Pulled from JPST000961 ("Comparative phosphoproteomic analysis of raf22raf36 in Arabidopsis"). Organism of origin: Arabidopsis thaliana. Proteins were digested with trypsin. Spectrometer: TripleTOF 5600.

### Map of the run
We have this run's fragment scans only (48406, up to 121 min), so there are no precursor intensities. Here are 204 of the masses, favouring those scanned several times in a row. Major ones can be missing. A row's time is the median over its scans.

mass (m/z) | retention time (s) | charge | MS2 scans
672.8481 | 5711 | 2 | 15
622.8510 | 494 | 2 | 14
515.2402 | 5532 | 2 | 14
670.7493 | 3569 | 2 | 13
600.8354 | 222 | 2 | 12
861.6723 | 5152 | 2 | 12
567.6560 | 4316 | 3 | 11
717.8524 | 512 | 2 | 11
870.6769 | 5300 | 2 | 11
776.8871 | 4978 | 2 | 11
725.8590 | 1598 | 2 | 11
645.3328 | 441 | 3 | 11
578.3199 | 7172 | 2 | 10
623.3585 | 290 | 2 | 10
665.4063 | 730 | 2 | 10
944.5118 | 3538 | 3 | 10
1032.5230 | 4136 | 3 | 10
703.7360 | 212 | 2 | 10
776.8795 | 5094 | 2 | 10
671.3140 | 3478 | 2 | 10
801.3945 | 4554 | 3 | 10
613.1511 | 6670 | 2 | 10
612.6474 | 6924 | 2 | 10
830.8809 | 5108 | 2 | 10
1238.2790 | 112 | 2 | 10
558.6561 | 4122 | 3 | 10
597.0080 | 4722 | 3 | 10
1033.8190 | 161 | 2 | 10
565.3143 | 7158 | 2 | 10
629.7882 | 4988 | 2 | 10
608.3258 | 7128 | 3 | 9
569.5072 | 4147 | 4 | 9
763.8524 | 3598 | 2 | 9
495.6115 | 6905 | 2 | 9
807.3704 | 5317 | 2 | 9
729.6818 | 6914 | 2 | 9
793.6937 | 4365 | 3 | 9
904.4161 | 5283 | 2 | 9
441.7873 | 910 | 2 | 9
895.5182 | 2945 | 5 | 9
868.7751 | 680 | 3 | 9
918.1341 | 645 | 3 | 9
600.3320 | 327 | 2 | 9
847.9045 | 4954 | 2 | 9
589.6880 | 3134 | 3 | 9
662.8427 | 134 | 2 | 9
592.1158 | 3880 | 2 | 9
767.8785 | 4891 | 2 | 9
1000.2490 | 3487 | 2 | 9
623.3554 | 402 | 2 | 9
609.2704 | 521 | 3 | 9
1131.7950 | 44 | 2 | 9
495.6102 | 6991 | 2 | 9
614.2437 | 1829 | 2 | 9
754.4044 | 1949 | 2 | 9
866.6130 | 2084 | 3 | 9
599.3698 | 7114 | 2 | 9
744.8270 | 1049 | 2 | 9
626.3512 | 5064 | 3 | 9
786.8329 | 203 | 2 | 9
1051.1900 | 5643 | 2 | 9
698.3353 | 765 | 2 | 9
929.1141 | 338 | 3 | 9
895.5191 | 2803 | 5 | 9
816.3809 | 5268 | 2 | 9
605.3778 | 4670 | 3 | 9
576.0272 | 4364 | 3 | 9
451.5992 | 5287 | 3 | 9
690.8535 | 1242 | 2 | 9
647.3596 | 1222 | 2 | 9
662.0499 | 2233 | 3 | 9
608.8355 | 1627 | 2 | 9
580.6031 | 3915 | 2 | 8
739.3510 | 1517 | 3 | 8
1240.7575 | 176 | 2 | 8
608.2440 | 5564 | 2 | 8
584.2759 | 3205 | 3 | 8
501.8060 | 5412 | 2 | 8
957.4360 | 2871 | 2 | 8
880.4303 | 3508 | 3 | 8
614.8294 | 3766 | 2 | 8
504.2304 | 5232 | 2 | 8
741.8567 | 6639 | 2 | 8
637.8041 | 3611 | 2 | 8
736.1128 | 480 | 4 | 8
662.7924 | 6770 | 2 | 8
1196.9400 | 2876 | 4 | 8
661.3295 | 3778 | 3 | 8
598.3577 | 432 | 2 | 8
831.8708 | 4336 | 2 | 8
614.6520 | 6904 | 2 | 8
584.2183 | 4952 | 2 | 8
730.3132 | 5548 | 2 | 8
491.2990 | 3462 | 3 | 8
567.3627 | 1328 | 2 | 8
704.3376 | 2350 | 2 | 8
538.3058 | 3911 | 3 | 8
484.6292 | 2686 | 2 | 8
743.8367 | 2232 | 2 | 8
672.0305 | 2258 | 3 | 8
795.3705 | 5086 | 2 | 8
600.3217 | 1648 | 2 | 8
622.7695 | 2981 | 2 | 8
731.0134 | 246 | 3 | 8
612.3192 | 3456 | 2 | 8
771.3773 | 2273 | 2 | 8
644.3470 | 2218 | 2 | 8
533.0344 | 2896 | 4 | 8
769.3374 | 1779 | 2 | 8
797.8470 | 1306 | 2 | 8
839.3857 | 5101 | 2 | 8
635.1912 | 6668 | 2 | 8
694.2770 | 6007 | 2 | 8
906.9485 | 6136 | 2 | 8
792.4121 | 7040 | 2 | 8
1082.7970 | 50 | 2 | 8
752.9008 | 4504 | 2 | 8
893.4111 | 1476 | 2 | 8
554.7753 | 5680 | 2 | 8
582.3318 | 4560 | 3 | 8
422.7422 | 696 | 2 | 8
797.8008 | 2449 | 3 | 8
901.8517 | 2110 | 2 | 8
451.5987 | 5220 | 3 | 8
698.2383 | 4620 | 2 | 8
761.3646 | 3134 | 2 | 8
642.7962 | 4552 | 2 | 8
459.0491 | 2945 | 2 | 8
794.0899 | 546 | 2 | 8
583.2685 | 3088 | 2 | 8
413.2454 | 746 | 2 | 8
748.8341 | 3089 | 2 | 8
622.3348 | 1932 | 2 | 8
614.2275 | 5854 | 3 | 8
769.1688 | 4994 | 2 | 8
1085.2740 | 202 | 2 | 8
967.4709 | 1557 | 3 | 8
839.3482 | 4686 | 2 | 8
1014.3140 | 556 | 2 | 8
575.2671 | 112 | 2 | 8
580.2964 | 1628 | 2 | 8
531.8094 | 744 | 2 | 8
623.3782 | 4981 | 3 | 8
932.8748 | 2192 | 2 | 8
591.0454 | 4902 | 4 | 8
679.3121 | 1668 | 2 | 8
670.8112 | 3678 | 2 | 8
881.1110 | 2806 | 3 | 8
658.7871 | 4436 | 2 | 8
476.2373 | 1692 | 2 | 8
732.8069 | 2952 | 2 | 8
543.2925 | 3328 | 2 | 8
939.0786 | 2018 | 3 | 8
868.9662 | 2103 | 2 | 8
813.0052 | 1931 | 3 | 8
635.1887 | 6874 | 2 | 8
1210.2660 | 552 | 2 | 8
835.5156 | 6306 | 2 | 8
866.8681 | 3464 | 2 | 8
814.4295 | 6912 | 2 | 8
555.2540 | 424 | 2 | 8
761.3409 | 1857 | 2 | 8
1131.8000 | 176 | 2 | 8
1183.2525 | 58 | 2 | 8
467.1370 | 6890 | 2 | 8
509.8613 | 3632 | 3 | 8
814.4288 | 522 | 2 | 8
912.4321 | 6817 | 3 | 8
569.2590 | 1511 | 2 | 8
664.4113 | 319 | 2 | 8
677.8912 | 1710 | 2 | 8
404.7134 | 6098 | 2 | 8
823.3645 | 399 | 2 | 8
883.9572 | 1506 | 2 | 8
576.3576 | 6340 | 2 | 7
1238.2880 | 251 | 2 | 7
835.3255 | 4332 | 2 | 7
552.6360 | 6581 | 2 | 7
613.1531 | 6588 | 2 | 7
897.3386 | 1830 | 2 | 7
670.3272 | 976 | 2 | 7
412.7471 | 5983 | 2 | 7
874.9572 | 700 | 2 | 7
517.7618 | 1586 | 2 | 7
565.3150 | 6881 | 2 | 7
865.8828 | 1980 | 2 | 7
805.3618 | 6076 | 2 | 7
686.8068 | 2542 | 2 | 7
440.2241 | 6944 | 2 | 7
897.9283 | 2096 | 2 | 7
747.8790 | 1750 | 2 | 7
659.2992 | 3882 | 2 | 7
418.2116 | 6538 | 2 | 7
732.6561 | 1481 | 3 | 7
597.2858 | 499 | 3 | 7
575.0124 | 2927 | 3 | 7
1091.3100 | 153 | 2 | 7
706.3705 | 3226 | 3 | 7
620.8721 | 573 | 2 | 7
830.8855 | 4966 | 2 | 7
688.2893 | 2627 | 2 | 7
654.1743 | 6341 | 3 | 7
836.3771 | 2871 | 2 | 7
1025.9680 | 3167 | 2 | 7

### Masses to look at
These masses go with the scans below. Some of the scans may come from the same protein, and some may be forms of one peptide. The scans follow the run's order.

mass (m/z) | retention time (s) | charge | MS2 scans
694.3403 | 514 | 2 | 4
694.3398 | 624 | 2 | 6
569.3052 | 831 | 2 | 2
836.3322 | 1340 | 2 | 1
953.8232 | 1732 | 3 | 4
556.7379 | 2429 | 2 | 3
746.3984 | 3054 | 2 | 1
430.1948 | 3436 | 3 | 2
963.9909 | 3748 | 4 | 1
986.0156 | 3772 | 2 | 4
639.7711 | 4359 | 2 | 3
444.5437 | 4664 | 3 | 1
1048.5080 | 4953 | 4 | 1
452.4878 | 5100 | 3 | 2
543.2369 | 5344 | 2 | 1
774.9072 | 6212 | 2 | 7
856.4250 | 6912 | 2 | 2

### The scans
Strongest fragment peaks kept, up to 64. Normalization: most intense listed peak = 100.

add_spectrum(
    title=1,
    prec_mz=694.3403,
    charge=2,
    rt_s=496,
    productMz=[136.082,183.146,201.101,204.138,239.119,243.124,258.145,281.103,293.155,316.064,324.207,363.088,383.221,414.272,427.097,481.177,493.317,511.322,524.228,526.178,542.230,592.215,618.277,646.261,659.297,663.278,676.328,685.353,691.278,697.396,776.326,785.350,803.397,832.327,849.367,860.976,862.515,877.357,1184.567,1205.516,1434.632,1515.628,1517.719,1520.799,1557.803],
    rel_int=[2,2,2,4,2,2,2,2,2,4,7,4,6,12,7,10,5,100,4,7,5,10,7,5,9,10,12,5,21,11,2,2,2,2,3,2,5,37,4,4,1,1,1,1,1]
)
Marked peaks: -
Possible sequences: none found

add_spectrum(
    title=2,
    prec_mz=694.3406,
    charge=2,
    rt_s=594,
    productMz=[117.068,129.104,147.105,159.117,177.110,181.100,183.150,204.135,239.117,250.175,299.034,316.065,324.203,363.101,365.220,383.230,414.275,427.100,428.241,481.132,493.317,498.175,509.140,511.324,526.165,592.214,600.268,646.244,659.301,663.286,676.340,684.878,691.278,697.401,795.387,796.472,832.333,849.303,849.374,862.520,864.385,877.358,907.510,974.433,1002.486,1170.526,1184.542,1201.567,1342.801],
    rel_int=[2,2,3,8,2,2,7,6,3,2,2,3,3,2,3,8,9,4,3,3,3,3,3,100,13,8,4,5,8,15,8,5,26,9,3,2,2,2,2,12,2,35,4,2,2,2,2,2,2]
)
Marked peaks: 204.135 (y2); 365.220 (int. PPIG); 414.275 (y4); 511.324 (y5); 592.214 (b5); 691.278 (b6); 697.401 (y6); 796.472 (y7); 849.374 (a7); 877.358 (b7); 907.510 (y8-NH3); 974.433 (b8); 1184.542 (b10)
Possible sequences:
* VNCM[+15.9949]QVWPPIGK: 35%

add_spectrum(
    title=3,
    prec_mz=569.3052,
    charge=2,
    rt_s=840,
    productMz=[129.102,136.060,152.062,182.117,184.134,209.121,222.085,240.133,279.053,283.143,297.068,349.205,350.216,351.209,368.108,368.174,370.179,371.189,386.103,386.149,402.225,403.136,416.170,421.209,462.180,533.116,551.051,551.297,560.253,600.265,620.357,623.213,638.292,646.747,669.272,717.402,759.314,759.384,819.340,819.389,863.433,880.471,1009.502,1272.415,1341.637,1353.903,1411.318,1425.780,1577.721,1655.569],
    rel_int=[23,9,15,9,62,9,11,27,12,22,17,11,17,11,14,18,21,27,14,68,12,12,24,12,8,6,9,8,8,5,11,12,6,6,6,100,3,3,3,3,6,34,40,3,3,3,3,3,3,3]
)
Marked peaks: 240.133 (b2-H2O); 421.209 (b3); 620.357 (y5); 717.402 (y6); 863.433 (y7-NH3); 880.471 (y7); 1009.502 (y8)
Possible sequences:
* KEYPNAFIR: 80%

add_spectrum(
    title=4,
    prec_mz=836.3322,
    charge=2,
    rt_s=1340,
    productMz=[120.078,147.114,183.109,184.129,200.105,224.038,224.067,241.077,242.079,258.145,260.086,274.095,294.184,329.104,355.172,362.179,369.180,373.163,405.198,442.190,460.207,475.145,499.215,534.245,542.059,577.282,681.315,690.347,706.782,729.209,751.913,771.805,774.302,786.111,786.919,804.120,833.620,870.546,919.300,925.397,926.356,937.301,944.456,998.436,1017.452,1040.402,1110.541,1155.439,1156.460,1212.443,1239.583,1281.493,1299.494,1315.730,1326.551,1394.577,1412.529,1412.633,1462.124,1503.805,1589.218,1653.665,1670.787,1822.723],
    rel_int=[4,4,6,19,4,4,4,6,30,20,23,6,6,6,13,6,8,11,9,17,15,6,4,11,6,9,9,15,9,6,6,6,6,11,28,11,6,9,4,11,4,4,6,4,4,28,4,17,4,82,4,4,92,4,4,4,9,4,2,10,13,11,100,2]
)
Marked peaks: 120.078 (immonium F); 147.114 (y1); 242.079 (b3-H2O); 258.145 (y2-H2O); 260.086 (b3); 405.198 (y3); 442.190 (b5-H2O); 460.207 (b5); 499.215 (b6-H2O); 534.245 (y4); 681.315 (y5); 706.782 (y12^2); 925.397 (y7); 1040.402 (y8); 1155.439 (y9); 1212.443 (y10); 1281.493 (y11-H2O); 1299.494 (y11); 1394.577 (y12-H2O)
Possible sequences:
* DGSLSGDDDEFEEEK: 99%

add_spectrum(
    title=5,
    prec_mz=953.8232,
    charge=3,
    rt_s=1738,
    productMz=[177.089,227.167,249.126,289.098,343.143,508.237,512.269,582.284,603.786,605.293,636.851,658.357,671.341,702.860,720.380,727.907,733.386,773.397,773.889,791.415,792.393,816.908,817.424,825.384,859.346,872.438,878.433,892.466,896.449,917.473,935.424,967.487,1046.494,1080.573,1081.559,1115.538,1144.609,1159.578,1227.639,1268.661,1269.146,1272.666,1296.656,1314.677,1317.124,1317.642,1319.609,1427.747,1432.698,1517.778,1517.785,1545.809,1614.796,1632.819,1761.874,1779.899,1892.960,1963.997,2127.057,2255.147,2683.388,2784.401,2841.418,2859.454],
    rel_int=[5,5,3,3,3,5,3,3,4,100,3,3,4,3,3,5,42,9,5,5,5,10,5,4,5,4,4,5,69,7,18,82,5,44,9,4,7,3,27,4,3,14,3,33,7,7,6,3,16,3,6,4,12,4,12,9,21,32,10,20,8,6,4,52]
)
Marked peaks: 177.089 (y2); 289.098 (int. QC[+57.0215]); 508.237 (y5); 605.293 (y6); 636.851 (b11^2); 733.386 (y7); 773.397 (b13^2); 816.908 (b14^2); 878.433 (y8-H2O); 896.449 (y8); 917.473 (b8); 967.487 (y9); 1080.573 (y10); 1144.609 (b10); 1227.639 (y11); 1268.661 (b22^2); 1272.666 (b11); 1296.656 (y12-H2O); 1314.677 (y12); 1317.124 (y23^2); 1427.747 (y13); 1432.698 (b12); 1517.785 (a13); 1545.809 (b13); 1614.796 (b14-H2O); 1632.819 (b14); 1761.874 (b15-H2O); 1779.899 (b15); 1892.960 (b16); 1963.997 (b17); 2127.057 (b18); 2255.147 (b19); 2683.388 (b23); 2784.401 (b24); 2859.454 (precursor)
Possible sequences:
* IIGFDNTRQVQC[+57.0215]ISFIAYKPPSFTG: 99%

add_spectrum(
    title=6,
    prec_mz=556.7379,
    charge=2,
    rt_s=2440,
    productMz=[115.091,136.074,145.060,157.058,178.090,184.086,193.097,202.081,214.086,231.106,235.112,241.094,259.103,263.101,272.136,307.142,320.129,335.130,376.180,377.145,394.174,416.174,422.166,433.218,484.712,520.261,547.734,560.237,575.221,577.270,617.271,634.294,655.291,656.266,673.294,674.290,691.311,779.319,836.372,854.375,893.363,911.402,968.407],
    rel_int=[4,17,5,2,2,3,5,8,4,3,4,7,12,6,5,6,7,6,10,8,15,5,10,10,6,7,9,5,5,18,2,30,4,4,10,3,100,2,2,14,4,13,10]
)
Marked peaks: 136.074 (immonium Y); 145.060 (b2); 202.081 (b3); 231.106 (a4); 241.094 (b4-H2O); 259.103 (b4); 272.136 (y3-NH3); 394.174 (a5); 422.166 (b5); 433.218 (y5); 484.712 (y12^2); 547.734 (precursor-H2O^2); 617.271 (y8-NH3); 634.294 (y8); 673.294 (y9-H2O); 674.290 (y9-NH3); 691.311 (y9); 836.372 (y10-H2O); 854.375 (y10); 911.402 (y11); 968.407 (y12)
Possible sequences:
* SGGGYGSGGGSGGR: 90%

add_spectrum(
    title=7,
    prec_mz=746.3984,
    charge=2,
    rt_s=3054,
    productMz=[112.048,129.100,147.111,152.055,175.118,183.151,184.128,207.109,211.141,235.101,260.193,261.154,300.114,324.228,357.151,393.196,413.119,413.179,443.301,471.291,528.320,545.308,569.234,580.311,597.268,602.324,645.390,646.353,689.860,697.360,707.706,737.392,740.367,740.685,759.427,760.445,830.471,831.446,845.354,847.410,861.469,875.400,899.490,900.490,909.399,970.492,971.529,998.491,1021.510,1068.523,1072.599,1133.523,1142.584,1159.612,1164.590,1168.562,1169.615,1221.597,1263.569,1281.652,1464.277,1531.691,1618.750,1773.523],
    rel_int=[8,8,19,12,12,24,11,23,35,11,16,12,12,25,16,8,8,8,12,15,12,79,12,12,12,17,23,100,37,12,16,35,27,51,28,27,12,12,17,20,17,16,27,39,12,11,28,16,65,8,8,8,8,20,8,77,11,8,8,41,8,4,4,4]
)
Marked peaks: 129.100 (y1-H2O); 147.111 (y1); 183.151 (a2); 211.141 (b2); 260.193 (y2); 324.228 (b3); 443.301 (a4); 471.291 (b4); 528.320 (b5); 645.390 (y6); 689.860 (y13^2); 737.392 (precursor-H2O^2); 847.410 (b8); 861.469 (y8); 1021.510 (y10); 1133.523 (b11); 1168.562 (y11); 1281.652 (y12)
Possible sequences:
* LPLFGCTDSAQVLK: 99%

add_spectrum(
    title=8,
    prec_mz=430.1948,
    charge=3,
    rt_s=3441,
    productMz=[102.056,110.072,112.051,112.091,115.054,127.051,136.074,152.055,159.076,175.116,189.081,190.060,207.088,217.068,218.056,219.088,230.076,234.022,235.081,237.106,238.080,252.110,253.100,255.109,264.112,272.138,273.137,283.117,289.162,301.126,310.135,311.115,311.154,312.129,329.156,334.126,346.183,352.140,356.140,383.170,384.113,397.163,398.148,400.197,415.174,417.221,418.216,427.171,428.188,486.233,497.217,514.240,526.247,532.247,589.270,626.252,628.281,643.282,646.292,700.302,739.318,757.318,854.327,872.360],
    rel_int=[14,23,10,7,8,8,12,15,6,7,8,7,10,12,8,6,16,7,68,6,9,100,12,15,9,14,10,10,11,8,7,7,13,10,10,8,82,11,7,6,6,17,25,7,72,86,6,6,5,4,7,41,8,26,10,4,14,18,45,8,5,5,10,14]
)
Marked peaks: 102.056 (immonium E); 110.072 (immonium H); 136.074 (immonium Y); 175.116 (y1); 230.076 (int. GGD); 235.081 (b2-NH3); 252.110 (b2); 272.138 (y2-NH3); 289.162 (y2); 329.156 (y3-NH3); 346.183 (y3); 397.163 (b3-H2O); 398.148 (b3-NH3); 400.197 (y4-NH3); 415.174 (b3); 417.221 (y4); 497.217 (b4-NH3); 514.240 (b4); 532.247 (y5); 589.270 (y6); 626.252 (b5-NH3); 628.281 (y7-H2O); 643.282 (b5); 646.292 (y7); 700.302 (b6); 739.318 (b7-H2O); 757.318 (b7); 872.360 (b8)
Possible sequences:
* NHYVEGGDAGNR: 99%

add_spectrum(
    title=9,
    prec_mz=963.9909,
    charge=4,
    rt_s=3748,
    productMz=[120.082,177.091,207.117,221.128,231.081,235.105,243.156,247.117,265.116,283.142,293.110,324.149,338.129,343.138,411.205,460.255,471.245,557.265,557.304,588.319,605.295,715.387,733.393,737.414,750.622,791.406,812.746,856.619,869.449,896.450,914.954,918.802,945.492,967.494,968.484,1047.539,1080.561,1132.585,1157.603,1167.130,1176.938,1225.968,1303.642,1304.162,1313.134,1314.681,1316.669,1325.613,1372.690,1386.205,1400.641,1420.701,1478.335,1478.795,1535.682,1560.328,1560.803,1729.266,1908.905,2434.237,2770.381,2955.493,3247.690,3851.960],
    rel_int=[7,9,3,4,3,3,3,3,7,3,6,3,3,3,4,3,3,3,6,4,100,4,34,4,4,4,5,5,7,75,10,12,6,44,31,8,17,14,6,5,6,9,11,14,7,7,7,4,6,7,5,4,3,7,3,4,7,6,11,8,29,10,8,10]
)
Marked peaks: 120.082 (immonium F); 177.091 (y2); 265.116 (a2); 293.110 (b2); 460.255 (int. AYKP); 605.295 (y6); 715.387 (y7-H2O); 733.393 (y7); 896.450 (y8); 967.494 (y9); 1132.585 (b19^2); 1157.603 (y20^2); 1303.642 (b22-H2O^2); 1314.681 (y12); 1386.205 (b23^2); 2955.493 (b25)
Possible sequences:
* EYPN[+0.9840]AFIRIIGFDNTRQVQC[+57.0215]ISFIAYKPPSFTG isolated at M+2: 60%
* EYPNAFIRIIGFDN[+0.9840]TRQVQC[+57.0215]ISFIAYKPPSFTG isolated at M+2: 15%

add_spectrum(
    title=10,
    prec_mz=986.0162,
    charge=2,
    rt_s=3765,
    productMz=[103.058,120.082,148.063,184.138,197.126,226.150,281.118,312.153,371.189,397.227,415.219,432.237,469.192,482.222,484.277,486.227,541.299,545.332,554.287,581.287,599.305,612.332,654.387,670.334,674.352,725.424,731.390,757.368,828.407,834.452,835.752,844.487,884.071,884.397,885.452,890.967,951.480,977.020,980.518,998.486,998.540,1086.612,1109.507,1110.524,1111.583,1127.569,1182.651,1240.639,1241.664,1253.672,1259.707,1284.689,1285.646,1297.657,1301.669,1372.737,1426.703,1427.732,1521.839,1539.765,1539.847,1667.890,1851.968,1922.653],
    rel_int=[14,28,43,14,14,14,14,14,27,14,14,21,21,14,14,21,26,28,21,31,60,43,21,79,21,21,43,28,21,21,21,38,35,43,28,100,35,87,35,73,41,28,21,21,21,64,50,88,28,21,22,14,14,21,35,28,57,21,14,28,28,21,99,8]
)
Marked peaks: 371.189 (b3); 415.219 (y4-NH3); 432.237 (y4); 469.192 (b4-NH3); 484.277 (int. QLEL); 486.227 (b4); 545.332 (y5); 581.287 (b5-H2O); 599.305 (b5); 670.334 (b6); 731.390 (y7); 757.368 (b7); 844.487 (y8); 977.020 (precursor-H2O^2); 980.518 (b9-H2O); 1086.612 (y10); 1110.524 (b10-NH3); 1127.569 (b10); 1240.639 (b11); 1284.689 (y12-NH3); 1297.657 (b12); 1372.737 (y13); 1426.703 (b13); 1539.765 (b14); 1851.968 (b17)
Possible sequences:
* QLEDIASQLELGEIQLAT: 99%

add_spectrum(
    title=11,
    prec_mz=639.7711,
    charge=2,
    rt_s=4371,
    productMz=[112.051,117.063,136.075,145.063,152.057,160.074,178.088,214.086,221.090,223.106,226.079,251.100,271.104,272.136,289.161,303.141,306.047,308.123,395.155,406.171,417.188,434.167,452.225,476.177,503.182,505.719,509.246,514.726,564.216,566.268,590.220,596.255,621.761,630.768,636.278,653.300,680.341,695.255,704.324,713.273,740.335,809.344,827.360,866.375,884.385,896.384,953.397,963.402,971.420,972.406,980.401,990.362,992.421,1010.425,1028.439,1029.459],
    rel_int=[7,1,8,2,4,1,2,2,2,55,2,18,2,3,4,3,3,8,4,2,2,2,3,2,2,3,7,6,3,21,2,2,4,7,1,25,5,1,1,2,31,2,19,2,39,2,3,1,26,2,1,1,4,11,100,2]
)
Marked peaks: -
Possible sequences: unknown

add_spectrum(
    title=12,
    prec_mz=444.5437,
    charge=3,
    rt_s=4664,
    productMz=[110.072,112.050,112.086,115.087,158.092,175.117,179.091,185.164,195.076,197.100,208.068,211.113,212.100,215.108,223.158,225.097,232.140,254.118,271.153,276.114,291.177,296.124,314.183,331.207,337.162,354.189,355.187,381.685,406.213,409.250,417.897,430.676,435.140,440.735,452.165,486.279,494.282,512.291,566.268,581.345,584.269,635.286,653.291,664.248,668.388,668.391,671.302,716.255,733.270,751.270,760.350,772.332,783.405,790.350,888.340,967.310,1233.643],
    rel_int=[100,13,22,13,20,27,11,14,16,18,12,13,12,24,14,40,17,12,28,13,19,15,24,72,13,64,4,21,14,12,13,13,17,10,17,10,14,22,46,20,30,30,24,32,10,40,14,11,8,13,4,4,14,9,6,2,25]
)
Marked peaks: 110.072 (immonium H); 112.086 (immonium R-NH3); 158.092 (y1-NH3); 175.117 (y1); 225.097 (int. SH); 232.140 (y2); 271.153 (b2); 291.177 (y5^2); 314.183 (y3-NH3); 331.207 (y3); 354.189 (b3-H3PO4); 435.140 (b3-NH3); 440.735 (y8^2); 452.165 (b3); 566.268 (b5-H3PO4); 581.345 (y5); 653.291 (b6-H3PO4); 664.248 (b5); 668.388 (y6); 733.270 (b6-H2O); 751.270 (b6); 783.405 (y7); 790.350 (b7-H3PO4); 888.340 (b7)
Possible sequences:
* NRT[+79.9663]PDSHLVGR: 99%

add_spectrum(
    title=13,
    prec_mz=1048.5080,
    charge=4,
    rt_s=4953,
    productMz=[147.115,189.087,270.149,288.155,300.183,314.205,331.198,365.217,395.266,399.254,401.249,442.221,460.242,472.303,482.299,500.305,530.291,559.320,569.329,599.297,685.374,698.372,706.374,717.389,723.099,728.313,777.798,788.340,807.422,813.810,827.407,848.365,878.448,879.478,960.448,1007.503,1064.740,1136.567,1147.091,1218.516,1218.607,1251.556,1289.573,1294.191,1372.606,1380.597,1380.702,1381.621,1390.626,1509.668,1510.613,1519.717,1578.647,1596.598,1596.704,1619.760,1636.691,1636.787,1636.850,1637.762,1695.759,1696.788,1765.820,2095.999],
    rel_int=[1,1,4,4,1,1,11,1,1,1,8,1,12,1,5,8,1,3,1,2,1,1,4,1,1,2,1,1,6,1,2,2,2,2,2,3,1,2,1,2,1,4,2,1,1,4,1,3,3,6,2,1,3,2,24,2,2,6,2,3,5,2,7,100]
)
Marked peaks: 147.115 (y1); 189.087 (int. TS); 288.155 (int. TSV); 331.198 (y3); 442.221 (y4-H2O); 460.242 (y4); 706.374 (y6); 807.422 (y7); 878.448 (y8); 1007.503 (y9); 1136.567 (y10); 1251.556 (y11); 1380.597 (y12); 1509.668 (y13); 1519.717 (b28-NH3^2); 1596.704 (y14); 1695.759 (y15); 2095.999 (y19)
Possible sequences:
* KLDVLS[+79.9663]NDVFVN[+0.9840]ALVSSGRTSVLVSEEDEEATFVEPSK: 25%
* KLDVLS[+79.9663]N[+0.9840]DVFVNALVSSGRTSVLVSEEDEEATFVEPSK: 20%
* KLDVLSNDVFVNALVSSGRTS[+79.9663]VLVSEEDEEATFVEPSK isolated at M+1: 15%
* KLDVLSNDVFVNALVS[+79.9663]SGRTSVLVSEEDEEATFVEPSK isolated at M+1: 15%

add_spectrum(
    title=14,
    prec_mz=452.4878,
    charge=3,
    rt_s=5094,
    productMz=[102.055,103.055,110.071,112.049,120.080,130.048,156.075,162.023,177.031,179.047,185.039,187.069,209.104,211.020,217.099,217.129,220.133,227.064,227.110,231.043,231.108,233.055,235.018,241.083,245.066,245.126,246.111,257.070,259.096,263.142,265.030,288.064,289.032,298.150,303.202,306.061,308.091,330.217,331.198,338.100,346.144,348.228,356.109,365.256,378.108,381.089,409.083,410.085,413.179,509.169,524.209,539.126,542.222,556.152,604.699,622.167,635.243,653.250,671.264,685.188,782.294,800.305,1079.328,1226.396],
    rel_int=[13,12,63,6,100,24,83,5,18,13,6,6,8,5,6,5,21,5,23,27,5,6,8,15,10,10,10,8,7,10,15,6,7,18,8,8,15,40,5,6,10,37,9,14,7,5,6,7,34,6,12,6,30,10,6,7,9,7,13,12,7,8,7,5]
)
Marked peaks: 102.055 (immonium E); 110.071 (immonium H); 120.080 (immonium F); 156.075 (y1); 187.069 (int. DA); 209.104 (y2-H2O); 227.110 (y2); 298.150 (y3); 413.179 (y4); 524.209 (y5-H2O); 542.222 (y5); 556.152 (b2); 604.699 (y8^2); 653.250 (y6-H2O); 671.264 (y6); 685.188 (b3); 782.294 (y7-H2O); 800.305 (y7)
Possible sequences:
* FC[+305.0682]EEEDAAH: 90%

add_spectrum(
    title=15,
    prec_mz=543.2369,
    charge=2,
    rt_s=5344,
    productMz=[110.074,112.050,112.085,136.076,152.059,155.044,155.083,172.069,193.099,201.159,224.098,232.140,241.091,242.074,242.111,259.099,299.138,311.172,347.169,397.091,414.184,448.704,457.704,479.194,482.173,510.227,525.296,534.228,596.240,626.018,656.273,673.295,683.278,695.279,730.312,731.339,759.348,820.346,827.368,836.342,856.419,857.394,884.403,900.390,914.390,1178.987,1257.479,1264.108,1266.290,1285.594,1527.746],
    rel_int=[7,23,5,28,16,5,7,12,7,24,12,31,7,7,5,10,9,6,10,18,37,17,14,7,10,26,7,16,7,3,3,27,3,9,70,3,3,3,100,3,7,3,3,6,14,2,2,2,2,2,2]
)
Marked peaks: 112.085 (immonium R-NH3); 136.076 (immonium Y); 155.044 (b2-NH3); 172.069 (b2); 232.140 (y2); 241.091 (b3-H2O); 242.074 (b3-NH3); 242.111 (int. SPG); 259.099 (b3); 347.169 (y3); 414.184 (y7^2); 448.704 (y8-H2O^2); 457.704 (y8^2); 510.227 (y4); 534.228 (precursor-H2O^2); 656.273 (y5-NH3); 673.295 (y5); 730.312 (y6); 827.368 (y7); 914.390 (y8)
Possible sequences:
* GNSPGYYDGR: 99%

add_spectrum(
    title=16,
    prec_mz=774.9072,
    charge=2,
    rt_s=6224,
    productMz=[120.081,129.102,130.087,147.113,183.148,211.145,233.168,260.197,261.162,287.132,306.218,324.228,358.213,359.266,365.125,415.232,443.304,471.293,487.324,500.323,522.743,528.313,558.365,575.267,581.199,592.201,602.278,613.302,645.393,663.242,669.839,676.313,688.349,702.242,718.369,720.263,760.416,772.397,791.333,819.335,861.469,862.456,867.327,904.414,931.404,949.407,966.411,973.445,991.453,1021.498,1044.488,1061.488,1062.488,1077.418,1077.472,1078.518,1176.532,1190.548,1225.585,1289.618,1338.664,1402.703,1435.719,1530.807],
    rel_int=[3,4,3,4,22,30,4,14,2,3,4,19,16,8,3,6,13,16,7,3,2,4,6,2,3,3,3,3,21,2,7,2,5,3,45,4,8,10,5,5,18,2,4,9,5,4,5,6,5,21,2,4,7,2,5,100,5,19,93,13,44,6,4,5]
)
Relative to scan 7, the neutral mass is about 57.02 Da heavier. The peaks in common include that scan's b2, b3, b4, b5, y1, y2, y6 and y8. Shifted by that mass: scan 7's b8 to 904.414, b11 to 1190.548, y10 to 1078.518, y11 to 1225.585, y12 to 1338.664.
Marked peaks: 120.081 (immonium F); 129.102 (y1-H2O); 130.087 (y1-NH3); 147.113 (y1); 183.148 (a2); 211.145 (b2); 260.197 (y2); 306.218 (b3-H2O); 324.228 (b3); 358.213 (int. PLF); 359.266 (y3); 365.125 (int. FGC[+57.0215]); 415.232 (int. PLFG); 443.304 (a4); 471.293 (b4); 487.324 (y4); 500.323 (a5); 528.313 (b5); 558.365 (y5); 575.267 (int. PLFGC[+57.0215]); 613.302 (y11^2); 645.393 (y6); 669.839 (y12^2); 676.313 (int. PLFGC[+57.0215]T); 688.349 (b6); 718.369 (y13^2); 760.416 (y7); 861.469 (y8); 904.414 (b8); 973.445 (b9-H2O); 991.453 (b9); 1021.498 (y9); 1044.488 (b10-H2O); 1061.488 (y10-NH3); 1062.488 (b10); 1078.518 (y10); 1190.548 (b11); 1225.585 (y11); 1289.618 (b12); 1338.664 (y12); 1402.703 (b13); 1435.719 (y13)
Possible sequences:
* LPLFGC[+57.0215]TDSAQVLK: 99%

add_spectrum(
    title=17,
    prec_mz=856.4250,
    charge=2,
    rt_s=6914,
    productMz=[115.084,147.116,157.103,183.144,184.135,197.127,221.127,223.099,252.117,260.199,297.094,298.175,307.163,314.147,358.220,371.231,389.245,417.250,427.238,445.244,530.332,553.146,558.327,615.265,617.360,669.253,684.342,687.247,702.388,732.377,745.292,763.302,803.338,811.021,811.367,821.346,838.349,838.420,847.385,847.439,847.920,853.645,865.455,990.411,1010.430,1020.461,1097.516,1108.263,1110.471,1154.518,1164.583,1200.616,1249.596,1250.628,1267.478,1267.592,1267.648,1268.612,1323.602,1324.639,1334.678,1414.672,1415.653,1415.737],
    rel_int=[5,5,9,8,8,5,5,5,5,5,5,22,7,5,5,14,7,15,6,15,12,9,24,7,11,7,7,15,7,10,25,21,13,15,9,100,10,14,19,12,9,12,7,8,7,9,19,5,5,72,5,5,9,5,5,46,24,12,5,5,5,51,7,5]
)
Marked peaks: 260.199 (y2); 298.175 (b3); 371.231 (y3-H2O); 389.245 (y3); 417.250 (a4); 427.238 (b4-H2O); 445.244 (b4); 530.332 (a5); 558.327 (b5); 617.360 (y5); 702.388 (b7); 732.377 (y6); 847.439 (b8-H2O); 847.920 (precursor-NH3^2); 865.455 (b8); 1097.516 (y9); 1154.518 (y10); 1249.596 (y11-H2O); 1267.592 (y11); 1323.602 (b12); 1414.672 (y12)
Possible sequences:
* SPIFLGSYDDVEEIK: 99%

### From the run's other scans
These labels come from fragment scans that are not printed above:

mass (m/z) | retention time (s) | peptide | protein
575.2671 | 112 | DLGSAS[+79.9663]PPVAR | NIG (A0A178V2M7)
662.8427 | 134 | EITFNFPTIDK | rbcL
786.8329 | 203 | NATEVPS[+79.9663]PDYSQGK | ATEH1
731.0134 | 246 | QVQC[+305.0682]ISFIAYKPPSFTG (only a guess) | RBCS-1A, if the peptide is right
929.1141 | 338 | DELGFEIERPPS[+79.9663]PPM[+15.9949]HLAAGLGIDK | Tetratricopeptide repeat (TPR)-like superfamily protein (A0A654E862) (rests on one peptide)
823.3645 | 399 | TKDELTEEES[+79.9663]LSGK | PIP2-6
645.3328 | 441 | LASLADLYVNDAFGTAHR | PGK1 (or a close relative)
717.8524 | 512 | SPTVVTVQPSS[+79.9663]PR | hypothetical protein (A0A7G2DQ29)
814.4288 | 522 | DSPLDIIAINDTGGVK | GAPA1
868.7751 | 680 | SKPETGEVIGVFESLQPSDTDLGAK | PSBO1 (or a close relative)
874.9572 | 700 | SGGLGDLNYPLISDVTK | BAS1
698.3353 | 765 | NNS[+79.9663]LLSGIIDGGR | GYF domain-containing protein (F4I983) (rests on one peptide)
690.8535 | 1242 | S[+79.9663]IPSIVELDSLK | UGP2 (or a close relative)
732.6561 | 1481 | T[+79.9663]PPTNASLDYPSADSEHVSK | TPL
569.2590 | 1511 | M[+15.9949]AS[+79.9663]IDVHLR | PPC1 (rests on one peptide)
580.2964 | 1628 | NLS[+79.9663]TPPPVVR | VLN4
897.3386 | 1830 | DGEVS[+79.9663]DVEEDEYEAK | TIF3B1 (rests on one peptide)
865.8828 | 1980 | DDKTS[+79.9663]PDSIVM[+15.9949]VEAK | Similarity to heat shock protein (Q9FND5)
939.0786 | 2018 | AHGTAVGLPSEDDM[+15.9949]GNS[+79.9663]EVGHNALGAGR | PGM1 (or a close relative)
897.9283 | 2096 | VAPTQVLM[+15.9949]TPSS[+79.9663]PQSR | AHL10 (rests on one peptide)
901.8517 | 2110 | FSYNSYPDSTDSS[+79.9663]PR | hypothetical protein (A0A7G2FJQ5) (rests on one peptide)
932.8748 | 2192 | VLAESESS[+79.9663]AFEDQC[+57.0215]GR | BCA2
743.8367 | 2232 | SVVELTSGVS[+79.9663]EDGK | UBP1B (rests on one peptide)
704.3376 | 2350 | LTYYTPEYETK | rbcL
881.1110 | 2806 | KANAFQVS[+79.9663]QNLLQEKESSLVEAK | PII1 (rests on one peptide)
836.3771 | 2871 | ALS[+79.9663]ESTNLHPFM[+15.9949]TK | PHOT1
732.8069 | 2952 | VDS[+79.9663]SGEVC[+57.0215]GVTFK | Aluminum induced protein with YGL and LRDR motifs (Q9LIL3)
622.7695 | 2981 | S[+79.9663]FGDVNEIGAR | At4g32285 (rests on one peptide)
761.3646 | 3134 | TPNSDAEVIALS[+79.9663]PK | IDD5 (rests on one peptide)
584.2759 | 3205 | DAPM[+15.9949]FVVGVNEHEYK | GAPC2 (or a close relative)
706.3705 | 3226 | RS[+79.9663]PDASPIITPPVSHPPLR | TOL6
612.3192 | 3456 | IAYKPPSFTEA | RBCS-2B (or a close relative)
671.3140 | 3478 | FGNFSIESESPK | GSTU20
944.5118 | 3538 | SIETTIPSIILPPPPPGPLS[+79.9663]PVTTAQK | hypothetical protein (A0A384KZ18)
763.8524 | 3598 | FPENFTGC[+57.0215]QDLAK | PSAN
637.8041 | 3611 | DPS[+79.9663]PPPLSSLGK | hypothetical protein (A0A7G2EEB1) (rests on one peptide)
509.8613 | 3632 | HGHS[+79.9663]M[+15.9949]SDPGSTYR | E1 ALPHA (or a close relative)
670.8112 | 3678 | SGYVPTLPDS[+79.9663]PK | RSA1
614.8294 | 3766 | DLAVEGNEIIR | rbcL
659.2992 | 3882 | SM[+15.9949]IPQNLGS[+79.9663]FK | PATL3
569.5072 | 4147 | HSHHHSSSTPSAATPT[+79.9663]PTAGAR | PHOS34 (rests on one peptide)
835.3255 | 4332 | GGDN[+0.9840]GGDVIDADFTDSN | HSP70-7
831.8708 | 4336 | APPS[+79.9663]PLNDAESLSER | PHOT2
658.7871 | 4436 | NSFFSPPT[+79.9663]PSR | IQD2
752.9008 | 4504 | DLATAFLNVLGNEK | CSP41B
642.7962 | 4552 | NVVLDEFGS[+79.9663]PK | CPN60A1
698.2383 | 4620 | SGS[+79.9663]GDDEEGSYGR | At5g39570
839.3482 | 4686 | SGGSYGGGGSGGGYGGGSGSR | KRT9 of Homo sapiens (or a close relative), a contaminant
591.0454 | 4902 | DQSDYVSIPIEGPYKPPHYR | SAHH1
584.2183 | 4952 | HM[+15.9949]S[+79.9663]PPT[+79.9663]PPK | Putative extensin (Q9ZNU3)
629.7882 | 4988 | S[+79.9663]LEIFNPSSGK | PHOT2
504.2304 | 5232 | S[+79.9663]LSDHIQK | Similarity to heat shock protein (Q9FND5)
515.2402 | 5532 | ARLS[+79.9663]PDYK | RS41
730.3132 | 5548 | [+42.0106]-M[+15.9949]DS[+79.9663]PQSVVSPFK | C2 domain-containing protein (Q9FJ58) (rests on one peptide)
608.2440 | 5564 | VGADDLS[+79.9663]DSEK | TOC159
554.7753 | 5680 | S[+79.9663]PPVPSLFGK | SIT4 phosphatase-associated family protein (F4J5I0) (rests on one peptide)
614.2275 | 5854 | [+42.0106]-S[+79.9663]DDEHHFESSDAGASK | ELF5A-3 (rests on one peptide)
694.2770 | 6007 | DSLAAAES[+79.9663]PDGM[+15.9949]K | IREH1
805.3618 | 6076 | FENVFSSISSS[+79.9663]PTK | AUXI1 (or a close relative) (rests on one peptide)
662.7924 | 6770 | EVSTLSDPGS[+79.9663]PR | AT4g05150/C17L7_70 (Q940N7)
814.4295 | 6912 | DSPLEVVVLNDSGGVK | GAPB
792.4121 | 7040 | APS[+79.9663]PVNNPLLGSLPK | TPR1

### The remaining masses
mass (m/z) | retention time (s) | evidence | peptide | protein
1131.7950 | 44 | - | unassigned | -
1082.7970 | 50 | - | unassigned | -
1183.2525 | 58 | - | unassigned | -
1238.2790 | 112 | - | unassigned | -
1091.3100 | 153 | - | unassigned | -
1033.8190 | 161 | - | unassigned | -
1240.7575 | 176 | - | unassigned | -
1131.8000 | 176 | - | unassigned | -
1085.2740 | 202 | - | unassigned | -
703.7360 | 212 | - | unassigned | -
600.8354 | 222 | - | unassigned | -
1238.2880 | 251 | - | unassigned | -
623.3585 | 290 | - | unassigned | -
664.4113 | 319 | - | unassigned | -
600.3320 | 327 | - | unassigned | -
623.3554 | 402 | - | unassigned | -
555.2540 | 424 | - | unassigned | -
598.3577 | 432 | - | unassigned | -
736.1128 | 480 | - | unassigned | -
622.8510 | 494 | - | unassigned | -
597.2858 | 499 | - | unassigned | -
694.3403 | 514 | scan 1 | unassigned | -
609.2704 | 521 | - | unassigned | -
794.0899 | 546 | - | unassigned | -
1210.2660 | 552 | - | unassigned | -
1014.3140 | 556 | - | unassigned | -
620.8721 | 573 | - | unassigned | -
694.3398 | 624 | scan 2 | VNCM[+15.9949]QVWPPIGK (only a guess) | RBCS-1A, if the peptide is right
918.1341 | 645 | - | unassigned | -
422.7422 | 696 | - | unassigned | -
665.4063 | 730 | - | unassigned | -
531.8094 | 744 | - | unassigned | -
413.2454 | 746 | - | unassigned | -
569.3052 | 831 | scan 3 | KEYPNAFIR (uncertain) | RBCS-1A, if the peptide is right
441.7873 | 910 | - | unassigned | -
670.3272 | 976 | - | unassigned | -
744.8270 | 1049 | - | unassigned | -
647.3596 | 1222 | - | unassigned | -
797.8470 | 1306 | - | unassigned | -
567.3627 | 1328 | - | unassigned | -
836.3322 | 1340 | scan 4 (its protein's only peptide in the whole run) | DGSLSGDDDEFEEEK | NAD(P)-binding domain-containing protein (A0A5S9WTS3) (rests on one peptide)
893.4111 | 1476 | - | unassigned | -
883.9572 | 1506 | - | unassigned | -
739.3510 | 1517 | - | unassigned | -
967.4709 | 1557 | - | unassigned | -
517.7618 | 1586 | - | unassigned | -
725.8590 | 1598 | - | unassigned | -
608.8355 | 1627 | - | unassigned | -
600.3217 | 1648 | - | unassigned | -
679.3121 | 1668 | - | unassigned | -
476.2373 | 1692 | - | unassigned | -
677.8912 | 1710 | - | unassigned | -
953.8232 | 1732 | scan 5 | IIGFDNTRQVQC[+57.0215]ISFIAYKPPSFTG | RBCS-1A
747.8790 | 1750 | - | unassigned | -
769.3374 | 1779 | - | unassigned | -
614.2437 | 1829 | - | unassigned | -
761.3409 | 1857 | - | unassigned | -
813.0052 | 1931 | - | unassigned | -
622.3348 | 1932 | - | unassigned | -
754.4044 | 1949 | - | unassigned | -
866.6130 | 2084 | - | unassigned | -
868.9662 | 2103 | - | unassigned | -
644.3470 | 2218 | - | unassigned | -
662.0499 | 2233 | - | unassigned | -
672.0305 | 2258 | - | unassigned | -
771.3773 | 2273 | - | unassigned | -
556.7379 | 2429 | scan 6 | SGGGYGSGGGSGGR | KRT2 of Homo sapiens (or a close relative), a contaminant
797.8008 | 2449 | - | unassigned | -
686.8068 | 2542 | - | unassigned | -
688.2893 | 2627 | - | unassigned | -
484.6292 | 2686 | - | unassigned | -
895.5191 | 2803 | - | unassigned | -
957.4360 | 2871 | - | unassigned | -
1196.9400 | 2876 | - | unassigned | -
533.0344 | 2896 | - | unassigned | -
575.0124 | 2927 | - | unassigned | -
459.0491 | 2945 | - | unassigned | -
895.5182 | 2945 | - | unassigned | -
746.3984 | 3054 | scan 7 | LPLFGCTDSAQVLK | RBCS-1A (or a close relative)
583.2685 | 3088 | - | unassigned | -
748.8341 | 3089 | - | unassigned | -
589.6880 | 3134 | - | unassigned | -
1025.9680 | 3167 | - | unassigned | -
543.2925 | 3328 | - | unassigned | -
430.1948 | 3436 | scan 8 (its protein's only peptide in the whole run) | NHYVEGGDAGNR | RPL7B (or a close relative) (rests on one peptide)
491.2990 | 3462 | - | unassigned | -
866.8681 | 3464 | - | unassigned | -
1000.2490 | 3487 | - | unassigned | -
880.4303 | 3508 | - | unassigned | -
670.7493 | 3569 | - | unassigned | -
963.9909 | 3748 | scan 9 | EYPN[+0.9840]AFIRIIGFDNTRQVQC[+57.0215]ISFIAYKPPSFTG isolated at M+2 (uncertain) | RBCS-1A, if the peptide is right
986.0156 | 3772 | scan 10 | QLEDIASQLELGEIQLAT | ATPD
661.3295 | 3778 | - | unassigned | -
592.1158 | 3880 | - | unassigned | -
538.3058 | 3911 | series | probably a PEG-type polymer or detergent, in a series 44.026 Da apart in neutral mass | -
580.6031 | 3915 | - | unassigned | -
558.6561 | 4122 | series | probably a PEG-type polymer or detergent, in a series 44.026 Da apart in neutral mass | -
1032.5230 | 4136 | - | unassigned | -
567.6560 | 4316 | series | probably a PEG-type polymer or detergent, in a series 44.026 Da apart in neutral mass | -
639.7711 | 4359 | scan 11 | unassigned | -
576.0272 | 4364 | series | probably a PEG-type polymer or detergent, in a series 44.026 Da apart in neutral mass | -
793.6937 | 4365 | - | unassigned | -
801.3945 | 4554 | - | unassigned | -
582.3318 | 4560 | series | probably a PEG-type polymer or detergent, in a series 44.026 Da apart in neutral mass | -
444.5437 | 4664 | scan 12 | NRT[+79.9663]PDSHLVGR | APUM4
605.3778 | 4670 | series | probably a PEG-type polymer or detergent, in a series 44.026 Da apart in neutral mass | -
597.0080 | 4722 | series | probably a PEG-type polymer or detergent, in a series 44.026 Da apart in neutral mass | -
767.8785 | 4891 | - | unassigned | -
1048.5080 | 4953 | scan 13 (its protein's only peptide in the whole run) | KLDVLS[+79.9663]NDVFVN[+0.9840]ALVSSGRTSVLVSEEDEEATFVEPSK (only a guess) | CYFBP, if the peptide is right (rests on one peptide)
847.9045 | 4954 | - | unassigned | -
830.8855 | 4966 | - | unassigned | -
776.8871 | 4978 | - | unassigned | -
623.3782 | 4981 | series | probably a PEG-type polymer or detergent, in a series 44.026 Da apart in neutral mass | -
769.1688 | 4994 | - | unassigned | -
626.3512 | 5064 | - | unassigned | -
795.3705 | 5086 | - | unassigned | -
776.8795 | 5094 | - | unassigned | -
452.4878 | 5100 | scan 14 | FC[+305.0682]EEEDAAH | GDH1 (or a close relative)
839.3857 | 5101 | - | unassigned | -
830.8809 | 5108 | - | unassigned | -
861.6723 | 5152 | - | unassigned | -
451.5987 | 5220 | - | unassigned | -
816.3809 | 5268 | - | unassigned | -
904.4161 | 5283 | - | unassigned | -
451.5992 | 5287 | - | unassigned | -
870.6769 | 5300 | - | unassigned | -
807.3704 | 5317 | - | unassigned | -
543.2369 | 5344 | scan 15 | GNSPGYYDGR | RBCS-1A
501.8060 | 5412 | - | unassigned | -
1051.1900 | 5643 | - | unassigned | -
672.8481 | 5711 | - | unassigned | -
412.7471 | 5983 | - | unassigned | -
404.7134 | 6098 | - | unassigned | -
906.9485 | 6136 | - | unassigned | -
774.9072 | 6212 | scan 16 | LPLFGC[+57.0215]TDSAQVLK | RBCS-1A (or a close relative)
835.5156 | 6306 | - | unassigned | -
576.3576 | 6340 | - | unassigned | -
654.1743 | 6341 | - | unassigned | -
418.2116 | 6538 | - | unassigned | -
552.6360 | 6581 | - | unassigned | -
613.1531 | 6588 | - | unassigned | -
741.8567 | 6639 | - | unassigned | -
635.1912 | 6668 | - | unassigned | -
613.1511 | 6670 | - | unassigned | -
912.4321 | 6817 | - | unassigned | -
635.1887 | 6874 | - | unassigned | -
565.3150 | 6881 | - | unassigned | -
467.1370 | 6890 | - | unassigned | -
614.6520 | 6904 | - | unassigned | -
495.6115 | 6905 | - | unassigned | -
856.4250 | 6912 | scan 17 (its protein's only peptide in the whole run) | SPIFLGSYDDVEEIK | CYFBP (rests on one peptide)
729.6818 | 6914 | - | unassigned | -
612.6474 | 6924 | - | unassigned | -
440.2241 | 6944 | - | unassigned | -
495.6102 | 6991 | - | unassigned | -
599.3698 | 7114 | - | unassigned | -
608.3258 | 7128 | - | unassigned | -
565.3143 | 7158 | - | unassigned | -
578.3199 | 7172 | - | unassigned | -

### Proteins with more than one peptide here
- Scans 5, 7, 15 and 16: 3 peptides of Ribulose bisphosphate carboxylase small subunit 1A, chloroplastic (RBCS-1A, P10795). These scans cover residues 111-120, 127-140 and 156-180 of its 180 residues. 1 of the peptides could also come from a close relative. Scans 2, 3 and 9 may belong here too.